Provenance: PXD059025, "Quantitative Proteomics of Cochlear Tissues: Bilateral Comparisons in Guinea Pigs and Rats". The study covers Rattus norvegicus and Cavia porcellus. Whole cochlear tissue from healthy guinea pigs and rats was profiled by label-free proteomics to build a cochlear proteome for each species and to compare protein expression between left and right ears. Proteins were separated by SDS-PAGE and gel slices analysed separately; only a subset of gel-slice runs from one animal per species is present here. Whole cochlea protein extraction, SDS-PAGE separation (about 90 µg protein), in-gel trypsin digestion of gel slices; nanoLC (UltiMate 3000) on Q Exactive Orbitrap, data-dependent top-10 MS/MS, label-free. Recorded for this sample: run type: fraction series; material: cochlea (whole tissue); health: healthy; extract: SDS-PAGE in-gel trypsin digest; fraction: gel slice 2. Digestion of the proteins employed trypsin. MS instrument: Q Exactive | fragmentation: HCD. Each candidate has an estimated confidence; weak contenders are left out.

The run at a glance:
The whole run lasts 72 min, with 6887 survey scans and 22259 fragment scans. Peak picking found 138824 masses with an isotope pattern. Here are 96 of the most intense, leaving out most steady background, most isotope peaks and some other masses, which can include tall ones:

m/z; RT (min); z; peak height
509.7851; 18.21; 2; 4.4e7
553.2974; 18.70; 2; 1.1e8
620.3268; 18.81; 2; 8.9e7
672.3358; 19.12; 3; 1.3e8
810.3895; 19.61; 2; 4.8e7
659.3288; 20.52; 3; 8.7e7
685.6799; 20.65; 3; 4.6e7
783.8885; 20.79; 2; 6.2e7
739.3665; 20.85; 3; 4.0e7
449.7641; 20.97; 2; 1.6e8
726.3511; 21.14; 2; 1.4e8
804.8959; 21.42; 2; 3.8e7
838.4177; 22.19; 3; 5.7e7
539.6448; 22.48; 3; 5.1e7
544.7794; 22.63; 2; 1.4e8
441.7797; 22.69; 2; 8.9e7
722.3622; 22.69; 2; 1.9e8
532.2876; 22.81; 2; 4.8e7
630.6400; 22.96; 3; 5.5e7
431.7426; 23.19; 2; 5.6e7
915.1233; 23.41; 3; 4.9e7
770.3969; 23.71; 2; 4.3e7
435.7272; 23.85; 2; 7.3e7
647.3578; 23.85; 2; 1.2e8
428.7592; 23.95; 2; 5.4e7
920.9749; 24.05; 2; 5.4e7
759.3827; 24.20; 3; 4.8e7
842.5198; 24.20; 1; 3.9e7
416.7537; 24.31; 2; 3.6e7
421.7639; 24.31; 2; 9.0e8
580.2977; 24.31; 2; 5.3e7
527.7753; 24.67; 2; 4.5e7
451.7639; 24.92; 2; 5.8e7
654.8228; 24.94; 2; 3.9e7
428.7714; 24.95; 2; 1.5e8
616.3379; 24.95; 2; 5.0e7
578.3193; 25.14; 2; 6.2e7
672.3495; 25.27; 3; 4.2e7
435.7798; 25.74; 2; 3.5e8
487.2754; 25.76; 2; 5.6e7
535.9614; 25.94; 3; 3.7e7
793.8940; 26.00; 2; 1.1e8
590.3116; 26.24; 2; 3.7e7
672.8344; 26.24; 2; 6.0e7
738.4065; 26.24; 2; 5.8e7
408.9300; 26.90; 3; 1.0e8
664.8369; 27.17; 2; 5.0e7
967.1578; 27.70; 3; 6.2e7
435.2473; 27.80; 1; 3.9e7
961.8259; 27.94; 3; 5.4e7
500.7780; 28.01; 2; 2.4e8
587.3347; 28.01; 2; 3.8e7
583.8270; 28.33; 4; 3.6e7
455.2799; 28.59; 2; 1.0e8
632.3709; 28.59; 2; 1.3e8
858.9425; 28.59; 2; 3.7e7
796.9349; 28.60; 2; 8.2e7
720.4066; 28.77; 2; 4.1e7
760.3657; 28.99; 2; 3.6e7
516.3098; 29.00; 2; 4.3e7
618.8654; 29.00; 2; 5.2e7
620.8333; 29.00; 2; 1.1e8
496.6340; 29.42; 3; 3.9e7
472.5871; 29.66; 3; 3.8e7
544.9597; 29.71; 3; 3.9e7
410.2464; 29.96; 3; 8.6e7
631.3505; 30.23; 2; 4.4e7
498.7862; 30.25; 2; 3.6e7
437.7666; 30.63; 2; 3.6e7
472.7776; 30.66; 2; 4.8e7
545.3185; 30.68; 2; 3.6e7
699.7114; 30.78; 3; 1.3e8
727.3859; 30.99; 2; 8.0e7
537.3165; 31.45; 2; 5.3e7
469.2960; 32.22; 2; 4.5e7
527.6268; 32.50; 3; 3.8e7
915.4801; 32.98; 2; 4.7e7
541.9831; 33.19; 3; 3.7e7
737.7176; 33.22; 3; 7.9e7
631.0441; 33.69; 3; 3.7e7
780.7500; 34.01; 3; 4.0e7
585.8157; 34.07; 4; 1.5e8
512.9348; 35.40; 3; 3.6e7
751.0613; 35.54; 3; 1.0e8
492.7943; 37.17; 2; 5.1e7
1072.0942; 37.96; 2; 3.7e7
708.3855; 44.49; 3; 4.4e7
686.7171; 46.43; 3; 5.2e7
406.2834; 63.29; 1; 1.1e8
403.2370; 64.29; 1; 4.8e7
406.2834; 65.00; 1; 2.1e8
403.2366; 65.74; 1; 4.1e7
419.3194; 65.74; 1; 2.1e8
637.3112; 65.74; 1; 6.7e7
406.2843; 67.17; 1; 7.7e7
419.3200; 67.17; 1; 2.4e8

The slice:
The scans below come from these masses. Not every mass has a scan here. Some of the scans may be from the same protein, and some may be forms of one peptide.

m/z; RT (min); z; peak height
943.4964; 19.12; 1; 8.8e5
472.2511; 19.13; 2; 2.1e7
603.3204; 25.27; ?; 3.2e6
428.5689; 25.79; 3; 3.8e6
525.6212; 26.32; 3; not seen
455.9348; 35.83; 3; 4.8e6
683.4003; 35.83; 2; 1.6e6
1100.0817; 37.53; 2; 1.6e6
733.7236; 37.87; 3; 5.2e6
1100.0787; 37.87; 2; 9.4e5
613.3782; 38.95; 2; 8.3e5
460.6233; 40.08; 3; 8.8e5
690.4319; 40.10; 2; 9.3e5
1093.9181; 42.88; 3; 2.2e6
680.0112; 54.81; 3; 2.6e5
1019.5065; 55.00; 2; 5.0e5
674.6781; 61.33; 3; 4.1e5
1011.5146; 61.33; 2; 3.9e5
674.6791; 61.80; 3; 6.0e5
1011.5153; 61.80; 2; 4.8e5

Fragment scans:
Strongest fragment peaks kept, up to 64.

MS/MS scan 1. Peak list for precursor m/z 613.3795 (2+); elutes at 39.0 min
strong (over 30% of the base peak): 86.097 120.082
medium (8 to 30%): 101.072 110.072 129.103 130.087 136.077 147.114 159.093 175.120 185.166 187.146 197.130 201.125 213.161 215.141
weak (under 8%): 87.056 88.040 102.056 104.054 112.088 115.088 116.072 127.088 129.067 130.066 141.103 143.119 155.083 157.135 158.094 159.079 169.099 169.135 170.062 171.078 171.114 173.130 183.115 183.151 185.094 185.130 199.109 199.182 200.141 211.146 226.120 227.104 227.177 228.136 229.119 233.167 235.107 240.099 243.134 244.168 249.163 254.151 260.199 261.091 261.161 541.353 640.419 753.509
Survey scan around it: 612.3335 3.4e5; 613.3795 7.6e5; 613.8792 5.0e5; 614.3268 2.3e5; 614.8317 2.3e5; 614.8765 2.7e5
Matched peaks:
| m/z | ion |
|---|---|
| 86.097 | immonium L/I |
| 175.120 | y1 |
| 185.166 | a2 |
| 213.161 | b2 |
| 102.056 | immonium E |
| 541.353 | y5 |
| 158.094 | y1-NH3 |
| 104.054 | immonium M |
| 112.088 | immonium R-NH3 |
| 254.151 | internal PVG |
| 640.419 | y6 |
| 753.509 | y7 |
Candidate: LVMELVPVGLR, 0.99
From: Sodium/myo-inositol cotransporter (Slc5a3, A0A8I6GM79)

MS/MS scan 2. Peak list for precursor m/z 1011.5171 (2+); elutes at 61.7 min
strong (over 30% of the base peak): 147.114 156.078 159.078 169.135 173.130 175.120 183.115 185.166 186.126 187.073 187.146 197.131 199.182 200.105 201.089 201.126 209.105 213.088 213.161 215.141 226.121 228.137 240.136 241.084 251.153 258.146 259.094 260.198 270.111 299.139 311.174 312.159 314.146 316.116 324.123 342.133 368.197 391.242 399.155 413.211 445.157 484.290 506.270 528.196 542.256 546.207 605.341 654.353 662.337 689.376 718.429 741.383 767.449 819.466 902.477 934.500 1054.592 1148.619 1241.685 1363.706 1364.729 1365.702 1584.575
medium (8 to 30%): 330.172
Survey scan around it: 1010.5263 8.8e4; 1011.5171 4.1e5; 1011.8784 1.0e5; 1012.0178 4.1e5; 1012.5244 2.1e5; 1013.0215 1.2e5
Matched peaks:
| m/z | ion |
|---|---|
| 187.073 | b2 |
| 528.196 | b5-H2O |
| 605.341 | y5 |
| 159.078 | a2 |
| 316.116 | b3 |
| 147.114 | y1 |
| 819.466 | y7 |
| 1363.706 | y12 |
| 1148.619 | y10 |
| 934.500 | y8 |
| 506.270 | y4 |
| 391.242 | y3 |
| 546.207 | b5 |
| 718.429 | y6 |
| 445.157 | b4 |
| 260.198 | y2 |
Candidate: DAEETISQTIDTIVDMIK, 0.99
From: Collagen alpha-1(VI) chain (Col6a1, D3ZUL3)

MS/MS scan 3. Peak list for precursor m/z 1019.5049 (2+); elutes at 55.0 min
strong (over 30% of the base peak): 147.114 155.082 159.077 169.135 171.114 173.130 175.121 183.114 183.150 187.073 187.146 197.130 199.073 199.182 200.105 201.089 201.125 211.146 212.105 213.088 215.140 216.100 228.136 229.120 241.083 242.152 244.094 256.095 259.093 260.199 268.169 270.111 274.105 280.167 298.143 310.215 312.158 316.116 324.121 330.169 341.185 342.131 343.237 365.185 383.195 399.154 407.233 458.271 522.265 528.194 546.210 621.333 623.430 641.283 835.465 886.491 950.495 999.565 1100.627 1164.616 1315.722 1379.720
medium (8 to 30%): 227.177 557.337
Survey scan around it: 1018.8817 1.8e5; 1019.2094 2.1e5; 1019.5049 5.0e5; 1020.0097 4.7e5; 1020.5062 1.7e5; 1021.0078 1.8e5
Relative to scan 2, this peptide measures about 15.98 Da heavier. The peaks in common include scan 2's b2, b3, b5, y1 and y2. Shifted by that mass: scan 2's y8 to 950.495.
Matched peaks:
| m/z | ion |
|---|---|
| 187.073 | b2 |
| 316.116 | b3 |
| 528.194 | b5-H2O |
| 1315.722 | y12-CH4SO |
| 312.158 | internal TID-H2O |
| 621.333 | y5 |
| 159.077 | a2 |
| 147.114 | y1 |
| 886.491 | y8-CH4SO |
| 330.169 | internal TID |
| 950.495 | y8 |
| 407.233 | y3 |
| 522.265 | y4 |
| 1100.627 | y10-CH4SO |
| 1379.720 | y12 |
| 835.465 | y7 |
| 641.283 | b6-H2O |
| 546.210 | b5 |
| 343.237 | y3-CH4SO |
| 260.199 | y2 |
| 557.337 | y5-CH4SO |
Candidate: DAEETISQTIDTIVDM[Oxidation]IK, 0.99
From: Collagen alpha-1(VI) chain (Col6a1, D3ZUL3)

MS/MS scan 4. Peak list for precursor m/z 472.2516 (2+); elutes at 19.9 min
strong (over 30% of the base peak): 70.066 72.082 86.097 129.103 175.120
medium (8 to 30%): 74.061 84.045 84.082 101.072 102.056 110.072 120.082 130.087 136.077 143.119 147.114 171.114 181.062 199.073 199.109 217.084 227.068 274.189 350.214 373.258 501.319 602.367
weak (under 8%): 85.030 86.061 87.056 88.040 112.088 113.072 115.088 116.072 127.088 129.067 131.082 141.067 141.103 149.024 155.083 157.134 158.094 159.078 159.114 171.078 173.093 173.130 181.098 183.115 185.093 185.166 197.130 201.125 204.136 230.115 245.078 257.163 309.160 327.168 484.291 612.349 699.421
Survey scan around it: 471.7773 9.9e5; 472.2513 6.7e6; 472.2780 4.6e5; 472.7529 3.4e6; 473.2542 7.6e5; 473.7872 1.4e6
Matched peaks:
| m/z | ion |
|---|---|
| 70.066 | immonium P |
| 72.082 | immonium V |
| 175.120 | y1 |
| 84.045 | immonium E-H2O |
| 102.056 | a1 |
| 171.114 | internal PT-CO |
| 501.319 | y4 |
| 602.367 | y5 |
| 373.258 | y3 |
| 101.072 | immonium Q |
| 274.189 | y2 |
| 74.061 | immonium T |
| 199.109 | internal PT |
| 217.084 | a2 |
| 227.068 | b2-H2O |
| 350.214 | y6++ |
| 699.421 | y6 |
| 181.098 | internal PT-H2O |
| 88.040 | immonium D |
| 158.094 | y1-NH3 |
| 112.088 | immonium R-NH3 |
| 484.291 | y4-NH3 |
| 257.163 | y2-NH3 |
| 309.160 | internal PTQ-H2O |
| 327.168 | internal PTQ |
| 245.078 | b2 |
| 230.115 | internal TQ |
Candidate: EDPTQVVR, 0.99
From: Collagen alpha-1(VI) chain (Col6a1, D3ZUL3)

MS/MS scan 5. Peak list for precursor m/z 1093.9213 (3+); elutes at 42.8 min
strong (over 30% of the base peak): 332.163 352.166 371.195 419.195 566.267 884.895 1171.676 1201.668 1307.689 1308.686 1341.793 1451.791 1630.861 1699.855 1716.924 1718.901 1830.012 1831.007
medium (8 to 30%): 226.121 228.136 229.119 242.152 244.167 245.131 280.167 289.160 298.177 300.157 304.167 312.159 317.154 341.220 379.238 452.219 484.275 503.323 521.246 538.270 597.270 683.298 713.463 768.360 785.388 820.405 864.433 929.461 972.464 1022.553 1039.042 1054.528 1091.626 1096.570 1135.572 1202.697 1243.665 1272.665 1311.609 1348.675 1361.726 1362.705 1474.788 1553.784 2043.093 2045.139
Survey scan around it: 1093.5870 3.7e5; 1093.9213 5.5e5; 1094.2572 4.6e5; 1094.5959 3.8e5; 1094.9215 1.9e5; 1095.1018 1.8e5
Matched peaks:
| m/z | ion |
|---|---|
| 1716.924 | y16 |
| 1341.793 | y13 |
| 1831.007 | y17 isotope |
| 419.195 | b4 |
| 1830.012 | y17 |
| 1171.676 | y11 |
| 566.267 | b5 |
| 1307.689 | y25++ |
| 352.166 | internal FGF |
| 538.270 | a5 |
| 2043.093 | y19 |
| 228.136 | internal VAG |
| 304.167 | internal VFG |
| 713.463 | y7 |
| 1243.665 | y23++ |
Candidate: DVFGFVAGSDQLNVISC[Carbamidomethyl]QGLSQSRPGISLVK at M+1, 0.85; else other, 0.15
From: Collagen alpha-1(VI) chain (Col6a1, D3ZUL3)

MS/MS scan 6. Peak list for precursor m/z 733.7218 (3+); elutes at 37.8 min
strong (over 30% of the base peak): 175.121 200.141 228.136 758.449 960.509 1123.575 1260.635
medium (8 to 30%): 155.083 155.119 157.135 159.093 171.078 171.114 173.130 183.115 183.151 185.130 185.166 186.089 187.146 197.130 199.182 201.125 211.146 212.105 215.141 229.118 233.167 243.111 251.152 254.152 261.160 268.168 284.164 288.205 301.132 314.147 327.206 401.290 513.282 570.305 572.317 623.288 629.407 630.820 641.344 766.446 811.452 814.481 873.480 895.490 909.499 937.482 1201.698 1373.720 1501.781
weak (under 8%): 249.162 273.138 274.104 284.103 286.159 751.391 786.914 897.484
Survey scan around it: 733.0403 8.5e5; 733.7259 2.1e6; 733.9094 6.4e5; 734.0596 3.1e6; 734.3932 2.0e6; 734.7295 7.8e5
Matched peaks:
| m/z | ion |
|---|---|
| 200.141 | a2 |
| 1123.575 | y9 |
| 960.509 | y8 |
| 1260.635 | y10 |
| 228.136 | b2 |
| 175.121 | y1 |
| 758.449 | y6 |
| 327.206 | b3 |
| 159.093 | immonium W |
| 201.125 | internal EV-CO |
| 630.820 | y10++ |
| 301.132 | internal WN |
| 1373.720 | y11 |
| 157.135 | internal AL-CO |
| 185.130 | internal AL |
| 629.407 | y5 |
| 873.480 | y7 |
| 513.282 | b4 |
| 401.290 | y3 |
| 314.147 | internal NAGA |
| 229.118 | internal EV |
| 288.205 | y2 |
| 1501.781 | y13 |
| 243.111 | internal NAG |
| 251.152 | internal LH |
| 186.089 | internal NA |
| 273.138 | internal WN-CO |
| 786.914 | y14++ |
| 751.391 | y13++ |
| 286.159 | internal VW |
Candidate: NLVWNAGALHYSDEVEIIR, 0.99
From: Collagen alpha-1(VI) chain (Col6a1, D3ZUL3)

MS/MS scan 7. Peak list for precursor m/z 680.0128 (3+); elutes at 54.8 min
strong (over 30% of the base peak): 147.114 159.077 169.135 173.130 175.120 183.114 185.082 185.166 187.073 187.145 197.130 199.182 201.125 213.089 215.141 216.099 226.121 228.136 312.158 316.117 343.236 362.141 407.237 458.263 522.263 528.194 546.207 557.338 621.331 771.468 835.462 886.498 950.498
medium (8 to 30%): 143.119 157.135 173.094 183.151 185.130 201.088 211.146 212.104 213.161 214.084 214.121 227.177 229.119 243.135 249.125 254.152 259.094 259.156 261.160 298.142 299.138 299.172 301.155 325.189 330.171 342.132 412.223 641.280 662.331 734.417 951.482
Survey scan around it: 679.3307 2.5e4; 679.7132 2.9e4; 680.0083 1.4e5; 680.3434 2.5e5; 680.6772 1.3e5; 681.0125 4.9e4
Same neutral mass as scan 3, at another charge and at about the same time. Recurring here: that scan's b3, b5, y1, y3, y4, y5, y7 and y8.
Matched peaks:
| m/z | ion |
|---|---|
| 621.331 | y5 |
| 159.077 | a2 |
| 950.498 | y8 |
| 187.073 | b2 |
| 557.338 | y5-CH4SO |
| 147.114 | y1 |
| 886.498 | y8-CH4SO |
| 528.194 | b5-H2O |
| 522.263 | y4 |
| 362.141 | internal VDM[Oxidation] |
| 458.263 | y4-CH4SO |
| 316.117 | b3 |
| 312.158 | internal TID-H2O |
| 771.468 | y7-CH4SO |
| 343.236 | y3-CH4SO |
| 835.462 | y7 |
| 407.237 | y3 |
| 546.207 | b5 |
| 734.417 | y6 |
| 330.171 | internal TID |
| 641.280 | b6-H2O |
Candidate: DAEETISQTIDTIVDM[Oxidation]IK, 0.99
From: Collagen alpha-1(VI) chain (Col6a1, D3ZUL3)

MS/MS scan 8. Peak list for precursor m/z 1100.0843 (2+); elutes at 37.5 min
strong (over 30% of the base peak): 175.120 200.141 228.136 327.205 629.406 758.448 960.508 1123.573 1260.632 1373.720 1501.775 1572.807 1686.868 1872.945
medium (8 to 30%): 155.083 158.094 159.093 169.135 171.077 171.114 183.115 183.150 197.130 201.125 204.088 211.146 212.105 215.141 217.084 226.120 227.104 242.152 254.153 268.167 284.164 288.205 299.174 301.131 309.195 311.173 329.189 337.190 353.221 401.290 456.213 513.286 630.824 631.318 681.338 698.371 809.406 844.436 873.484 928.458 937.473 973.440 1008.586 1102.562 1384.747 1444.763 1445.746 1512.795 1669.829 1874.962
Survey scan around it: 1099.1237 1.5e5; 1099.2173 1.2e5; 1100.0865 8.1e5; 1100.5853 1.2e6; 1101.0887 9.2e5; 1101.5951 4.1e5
The same neutral mass as scan 6, at another charge and at about the same time. Recurring here: scan 6's y6, y7, y8, y9, y10, y10++, y11 and y13.
Matched peaks:
| m/z | ion |
|---|---|
| 1260.632 | y10 |
| 200.141 | a2 |
| 228.136 | b2 |
| 327.205 | b3 |
| 1123.573 | y9 |
| 175.120 | y1 |
| 758.448 | y6 |
| 960.508 | y8 |
| 1501.775 | y13 |
| 1373.720 | y11 |
| 1686.868 | y15 |
| 1572.807 | y14 |
| 1872.945 | y16 |
| 629.406 | y5 |
| 159.093 | immonium W |
| 401.290 | y3 |
| 301.131 | internal WN |
| 1444.763 | y12 |
| 873.484 | y7 |
| 242.152 | internal GAL |
| 630.824 | y10++ |
| 513.286 | b4 |
| 1669.829 | b15 |
| 928.458 | y16-NH3++ |
| 288.205 | y2 |
| 809.406 | b8-NH3 |
| 698.371 | b6 |
| 309.195 | b3-H2O |
| 158.094 | y1-NH3 |
| 681.338 | b6-NH3 |
Candidate: NLVWNAGALHYSDEVEIIR, 0.99
From: Collagen alpha-1(VI) chain (Col6a1, D3ZUL3)

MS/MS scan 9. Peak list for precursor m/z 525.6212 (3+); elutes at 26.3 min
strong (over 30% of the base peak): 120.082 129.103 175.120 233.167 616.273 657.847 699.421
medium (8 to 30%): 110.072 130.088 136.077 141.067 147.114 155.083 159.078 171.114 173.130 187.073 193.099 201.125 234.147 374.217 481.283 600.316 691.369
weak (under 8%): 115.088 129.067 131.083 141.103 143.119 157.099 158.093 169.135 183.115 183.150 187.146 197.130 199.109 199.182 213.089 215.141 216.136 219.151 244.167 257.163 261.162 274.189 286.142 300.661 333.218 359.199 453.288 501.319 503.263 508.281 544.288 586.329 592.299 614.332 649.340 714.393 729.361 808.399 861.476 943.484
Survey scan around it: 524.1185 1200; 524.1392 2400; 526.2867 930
Compared with scan 4, the neutral mass is about 631.35 Da heavier. Recurring here: that scan's y1, y2, y4 and y6.
Matched peaks:
| m/z | ion |
|---|---|
| 120.082 | immonium F |
| 699.421 | y6 |
| 657.847 | y12++ |
| 175.120 | y1 |
| 233.167 | a2 |
| 201.125 | internal LS |
| 141.067 | internal SA-H2O |
| 173.130 | internal LS-CO |
| 159.078 | internal SA |
| 171.114 | internal PT-CO |
| 158.093 | y1-NH3 |
| 714.393 | y13++ |
| 261.162 | b2 |
| 183.115 | internal LS-H2O |
| 614.332 | y11++ |
| 131.083 | internal SA-CO |
| 199.109 | internal PT |
| 943.484 | y8 |
| 274.189 | y2 |
| 213.089 | internal DP |
| 649.340 | y12-NH3++ |
| 257.163 | y2-NH3 |
| 129.067 | internal AG |
| 501.319 | y4 |
Candidate: FLSAGREDPTQVVR, 0.99
From: Collagen alpha-1(VI) chain (Col6a1, D3ZUL3)

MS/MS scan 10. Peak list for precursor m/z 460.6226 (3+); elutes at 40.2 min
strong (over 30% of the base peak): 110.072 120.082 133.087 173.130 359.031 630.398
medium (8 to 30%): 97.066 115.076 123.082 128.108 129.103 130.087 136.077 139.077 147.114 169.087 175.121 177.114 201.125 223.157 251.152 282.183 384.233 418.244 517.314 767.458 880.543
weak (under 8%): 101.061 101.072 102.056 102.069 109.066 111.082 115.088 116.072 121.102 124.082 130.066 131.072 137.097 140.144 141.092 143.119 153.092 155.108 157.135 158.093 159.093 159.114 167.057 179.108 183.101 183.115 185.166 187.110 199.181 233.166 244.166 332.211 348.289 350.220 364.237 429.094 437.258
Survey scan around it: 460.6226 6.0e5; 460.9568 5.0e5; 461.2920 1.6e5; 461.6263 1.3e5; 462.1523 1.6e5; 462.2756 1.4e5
Matched peaks:
| m/z | ion |
|---|---|
| 173.130 | a2 |
| 110.072 | immonium H |
| 630.398 | y6 |
| 517.314 | y5 |
| 201.125 | b2 |
| 767.458 | y7 |
| 175.121 | y1 |
| 251.152 | internal IH |
| 384.233 | y7++ |
| 223.157 | internal IH-CO |
| 418.244 | y4 |
| 880.543 | y8 |
| 159.114 | internal SV-CO |
| 187.110 | internal SV |
| 158.093 | y1-NH3 |
| 437.258 | internal SVIH |
| 350.220 | internal VIH |
| 364.237 | internal IHL |
| 183.115 | b2-H2O |
Candidate: SIISVIHLVTAAR, 0.99
From: CDP-diacylglycerol--inositol 3-phosphatidyltransferase (Cdipt, P70500)

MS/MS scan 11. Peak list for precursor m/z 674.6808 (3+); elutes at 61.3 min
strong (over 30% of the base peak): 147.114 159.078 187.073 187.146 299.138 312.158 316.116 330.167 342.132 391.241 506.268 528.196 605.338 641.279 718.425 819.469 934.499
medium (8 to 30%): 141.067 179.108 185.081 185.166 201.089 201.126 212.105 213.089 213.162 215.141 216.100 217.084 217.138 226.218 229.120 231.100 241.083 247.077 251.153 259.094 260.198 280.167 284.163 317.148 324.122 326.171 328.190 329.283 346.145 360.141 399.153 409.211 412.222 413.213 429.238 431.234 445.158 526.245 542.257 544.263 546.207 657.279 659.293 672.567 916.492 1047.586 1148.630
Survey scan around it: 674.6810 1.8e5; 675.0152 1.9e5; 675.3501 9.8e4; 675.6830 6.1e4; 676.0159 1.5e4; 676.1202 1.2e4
Same neutral mass as scan 2, in a different charge state and at about the same time. Recurring here: scan 2's y2, y3, y4, y5, y6, y7, y8 and y10.
Matched peaks:
| m/z | ion |
|---|---|
| 934.499 | y8 |
| 159.078 | a2 |
| 605.338 | y5 |
| 187.073 | b2 |
| 187.146 | internal TI-CO |
| 506.268 | y4 |
| 528.196 | b5-H2O |
| 312.158 | internal TID-H2O |
| 391.241 | y3 |
| 819.469 | y7 |
| 316.116 | b3 |
| 330.167 | internal TID |
| 342.132 | internal EET-H2O |
| 299.138 | internal SQT-H2O |
| 641.279 | b6-H2O |
| 718.425 | y6 |
| 147.114 | y1 |
| 546.207 | b5 |
| 216.100 | internal SQ |
| 260.198 | y2 |
| 259.094 | internal EE |
| 346.145 | internal VDM |
| 215.141 | internal TI |
| 429.238 | internal DTIV |
| 213.089 | internal ET-H2O |
| 328.190 | internal IVD |
| 1047.586 | y9 |
| 916.492 | y8-H2O |
| 445.158 | b4 |
| 317.148 | internal SQT |
| 241.083 | internal EE-H2O |
| 201.089 | internal AE |
| 360.141 | internal EET |
| 229.120 | internal ID |
| 217.084 | internal DT |
| 247.077 | internal DM |
| 185.166 | internal IV-CO |
| 1148.630 | y10 |
| 201.126 | internal IS |
| 231.100 | internal ET |
| 659.293 | b6 |
| 213.162 | internal IV |
Candidate: DAEETISQTIDTIVDMIK, 0.99
From: Collagen alpha-1(VI) chain (Col6a1, D3ZUL3)

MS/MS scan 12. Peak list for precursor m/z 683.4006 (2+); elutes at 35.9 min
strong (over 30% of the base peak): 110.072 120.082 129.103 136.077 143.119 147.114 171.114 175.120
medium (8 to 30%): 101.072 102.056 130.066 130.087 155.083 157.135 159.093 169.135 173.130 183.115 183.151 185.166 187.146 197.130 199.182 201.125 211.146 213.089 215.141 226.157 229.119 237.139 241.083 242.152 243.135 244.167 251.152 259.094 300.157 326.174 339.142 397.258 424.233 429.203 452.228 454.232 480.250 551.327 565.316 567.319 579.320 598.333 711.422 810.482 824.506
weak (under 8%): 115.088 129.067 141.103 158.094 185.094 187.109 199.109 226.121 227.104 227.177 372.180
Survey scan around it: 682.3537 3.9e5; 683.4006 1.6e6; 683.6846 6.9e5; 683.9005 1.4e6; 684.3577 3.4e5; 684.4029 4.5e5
Matched peaks:
| m/z | ion |
|---|---|
| 110.072 | immonium H |
| 129.103 | y1-H2O |
| 143.119 | a2 |
| 171.114 | b2 |
| 147.114 | y1 |
| 598.333 | y6 |
| 130.087 | y1-NH3 |
| 102.056 | immonium E |
| 711.422 | y7 |
| 300.157 | b3 |
| 824.506 | y8 |
| 429.203 | b4 |
| 397.258 | y3 |
| 339.142 | internal GGSH |
| 372.180 | internal LEE |
Candidate: GLEELLIGGSHLK, 0.99
From: Collagen alpha-1(VI) chain (Col6a1, D3ZUL3)

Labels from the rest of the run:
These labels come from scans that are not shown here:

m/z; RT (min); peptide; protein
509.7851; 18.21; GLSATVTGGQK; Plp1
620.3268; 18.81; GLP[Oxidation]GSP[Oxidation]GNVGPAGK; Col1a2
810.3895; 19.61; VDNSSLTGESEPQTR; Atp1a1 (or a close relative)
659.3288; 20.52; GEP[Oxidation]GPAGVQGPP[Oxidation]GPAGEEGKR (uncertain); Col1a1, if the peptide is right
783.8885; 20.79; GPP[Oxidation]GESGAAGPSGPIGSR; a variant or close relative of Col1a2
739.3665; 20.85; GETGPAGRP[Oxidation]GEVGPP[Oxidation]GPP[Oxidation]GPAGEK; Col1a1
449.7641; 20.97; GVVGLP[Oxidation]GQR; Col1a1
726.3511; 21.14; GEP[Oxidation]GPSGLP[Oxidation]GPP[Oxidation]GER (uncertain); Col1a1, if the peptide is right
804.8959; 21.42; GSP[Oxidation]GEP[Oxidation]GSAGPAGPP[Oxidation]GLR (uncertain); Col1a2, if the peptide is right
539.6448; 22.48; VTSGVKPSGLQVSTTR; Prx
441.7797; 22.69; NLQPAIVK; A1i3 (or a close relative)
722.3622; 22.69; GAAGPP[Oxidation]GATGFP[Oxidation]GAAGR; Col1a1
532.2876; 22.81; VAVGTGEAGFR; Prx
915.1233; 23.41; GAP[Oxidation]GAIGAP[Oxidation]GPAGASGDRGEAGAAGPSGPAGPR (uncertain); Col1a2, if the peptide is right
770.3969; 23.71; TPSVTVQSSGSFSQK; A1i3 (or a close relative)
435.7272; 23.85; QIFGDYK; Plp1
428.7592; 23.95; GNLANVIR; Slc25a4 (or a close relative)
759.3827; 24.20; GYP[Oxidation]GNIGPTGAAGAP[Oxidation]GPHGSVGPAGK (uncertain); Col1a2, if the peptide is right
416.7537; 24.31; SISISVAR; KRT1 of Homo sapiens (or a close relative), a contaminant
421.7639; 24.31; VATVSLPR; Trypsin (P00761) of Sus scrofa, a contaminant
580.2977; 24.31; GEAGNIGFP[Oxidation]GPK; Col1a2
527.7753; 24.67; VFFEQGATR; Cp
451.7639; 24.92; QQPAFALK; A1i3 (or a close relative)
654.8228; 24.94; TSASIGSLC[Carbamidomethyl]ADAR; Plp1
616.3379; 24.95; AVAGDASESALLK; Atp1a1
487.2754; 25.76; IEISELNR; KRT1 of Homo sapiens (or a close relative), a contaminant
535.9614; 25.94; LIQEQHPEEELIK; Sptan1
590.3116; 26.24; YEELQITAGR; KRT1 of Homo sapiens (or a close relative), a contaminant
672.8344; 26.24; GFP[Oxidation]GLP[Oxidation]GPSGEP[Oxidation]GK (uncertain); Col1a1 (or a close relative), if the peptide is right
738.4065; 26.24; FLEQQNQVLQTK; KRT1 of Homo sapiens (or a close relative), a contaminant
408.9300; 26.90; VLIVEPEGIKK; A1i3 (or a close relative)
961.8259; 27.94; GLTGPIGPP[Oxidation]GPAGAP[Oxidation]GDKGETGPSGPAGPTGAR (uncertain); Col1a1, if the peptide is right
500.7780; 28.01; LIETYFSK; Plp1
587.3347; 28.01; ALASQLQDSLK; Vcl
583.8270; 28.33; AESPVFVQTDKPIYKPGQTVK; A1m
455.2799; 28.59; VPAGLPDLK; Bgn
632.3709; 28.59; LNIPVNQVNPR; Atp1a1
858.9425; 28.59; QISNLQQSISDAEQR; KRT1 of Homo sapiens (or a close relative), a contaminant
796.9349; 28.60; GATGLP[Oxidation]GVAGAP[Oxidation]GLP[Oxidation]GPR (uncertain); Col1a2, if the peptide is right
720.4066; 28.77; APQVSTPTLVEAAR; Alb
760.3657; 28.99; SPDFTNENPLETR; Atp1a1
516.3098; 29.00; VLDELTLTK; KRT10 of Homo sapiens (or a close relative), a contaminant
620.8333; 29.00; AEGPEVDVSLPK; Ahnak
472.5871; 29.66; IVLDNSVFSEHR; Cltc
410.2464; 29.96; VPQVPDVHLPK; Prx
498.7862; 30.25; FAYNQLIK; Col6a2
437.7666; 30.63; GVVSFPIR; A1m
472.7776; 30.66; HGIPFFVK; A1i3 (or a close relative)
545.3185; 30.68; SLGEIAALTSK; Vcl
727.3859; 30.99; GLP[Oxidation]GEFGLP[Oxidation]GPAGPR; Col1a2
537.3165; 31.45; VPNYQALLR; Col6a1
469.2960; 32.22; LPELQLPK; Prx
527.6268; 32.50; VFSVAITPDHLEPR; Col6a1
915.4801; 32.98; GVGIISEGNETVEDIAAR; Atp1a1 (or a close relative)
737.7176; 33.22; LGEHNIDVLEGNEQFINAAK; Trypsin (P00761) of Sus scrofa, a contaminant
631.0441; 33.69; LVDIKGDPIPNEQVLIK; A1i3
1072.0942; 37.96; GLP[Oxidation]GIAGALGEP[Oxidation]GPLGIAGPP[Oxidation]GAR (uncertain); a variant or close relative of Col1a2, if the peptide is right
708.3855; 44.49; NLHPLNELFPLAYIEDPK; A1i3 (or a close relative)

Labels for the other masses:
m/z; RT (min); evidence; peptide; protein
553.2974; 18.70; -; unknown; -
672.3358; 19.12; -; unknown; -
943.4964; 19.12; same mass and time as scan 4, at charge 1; EDPTQVVR; Col6a1
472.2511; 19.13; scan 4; EDPTQVVR; Col6a1
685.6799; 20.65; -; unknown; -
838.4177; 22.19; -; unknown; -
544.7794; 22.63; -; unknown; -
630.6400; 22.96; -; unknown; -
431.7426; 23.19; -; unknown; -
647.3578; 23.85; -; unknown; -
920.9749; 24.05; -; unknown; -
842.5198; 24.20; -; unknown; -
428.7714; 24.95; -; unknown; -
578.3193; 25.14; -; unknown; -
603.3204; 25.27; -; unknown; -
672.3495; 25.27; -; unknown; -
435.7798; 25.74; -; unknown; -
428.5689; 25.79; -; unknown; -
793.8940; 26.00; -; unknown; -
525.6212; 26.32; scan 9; FLSAGREDPTQVVR; Col6a1
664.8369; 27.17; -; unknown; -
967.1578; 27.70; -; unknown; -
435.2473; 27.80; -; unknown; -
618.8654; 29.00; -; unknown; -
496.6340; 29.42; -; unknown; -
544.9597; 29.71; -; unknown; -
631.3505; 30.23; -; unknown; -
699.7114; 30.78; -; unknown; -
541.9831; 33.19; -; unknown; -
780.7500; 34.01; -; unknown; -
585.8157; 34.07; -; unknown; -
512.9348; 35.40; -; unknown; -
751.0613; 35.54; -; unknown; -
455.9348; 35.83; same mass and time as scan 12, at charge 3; GLEELLIGGSHLK; Col6a1
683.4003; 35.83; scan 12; GLEELLIGGSHLK; Col6a1
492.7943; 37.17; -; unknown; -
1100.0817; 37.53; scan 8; NLVWNAGALHYSDEVEIIR; Col6a1
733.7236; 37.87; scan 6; NLVWNAGALHYSDEVEIIR; Col6a1
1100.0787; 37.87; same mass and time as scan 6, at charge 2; NLVWNAGALHYSDEVEIIR; Col6a1
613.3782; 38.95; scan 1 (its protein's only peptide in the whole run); LVMELVPVGLR; Slc5a3 (rests on one peptide)
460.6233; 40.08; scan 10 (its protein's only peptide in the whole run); SIISVIHLVTAAR; Cdipt (rests on one peptide)
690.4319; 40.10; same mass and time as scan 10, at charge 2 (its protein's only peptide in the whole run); SIISVIHLVTAAR; Cdipt (rests on one peptide)
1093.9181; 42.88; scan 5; DVFGFVAGSDQLNVISC[Carbamidomethyl]QGLSQSRPGISLVK at M+1; Col6a1
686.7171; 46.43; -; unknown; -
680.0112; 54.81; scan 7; DAEETISQTIDTIVDM[Oxidation]IK; Col6a1
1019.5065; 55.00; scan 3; DAEETISQTIDTIVDM[Oxidation]IK; Col6a1
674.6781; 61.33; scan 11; DAEETISQTIDTIVDMIK; Col6a1
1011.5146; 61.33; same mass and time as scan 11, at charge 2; DAEETISQTIDTIVDMIK; Col6a1
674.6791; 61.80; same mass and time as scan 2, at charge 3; DAEETISQTIDTIVDMIK; Col6a1
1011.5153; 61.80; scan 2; DAEETISQTIDTIVDMIK; Col6a1
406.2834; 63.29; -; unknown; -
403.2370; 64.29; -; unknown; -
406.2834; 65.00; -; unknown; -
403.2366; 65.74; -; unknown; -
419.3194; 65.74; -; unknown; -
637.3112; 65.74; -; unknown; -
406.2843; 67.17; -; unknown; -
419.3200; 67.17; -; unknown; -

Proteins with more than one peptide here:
- Scans 2, 3, 4, 5, 6, 7, 8, 9, 11 and 12: 6 peptides of Collagen alpha-1(VI) chain (Col6a1, D3ZUL3). These scans cover residues 91-109, 144-156, 231-248, 766-796 and 865-878 of its 1034 residues.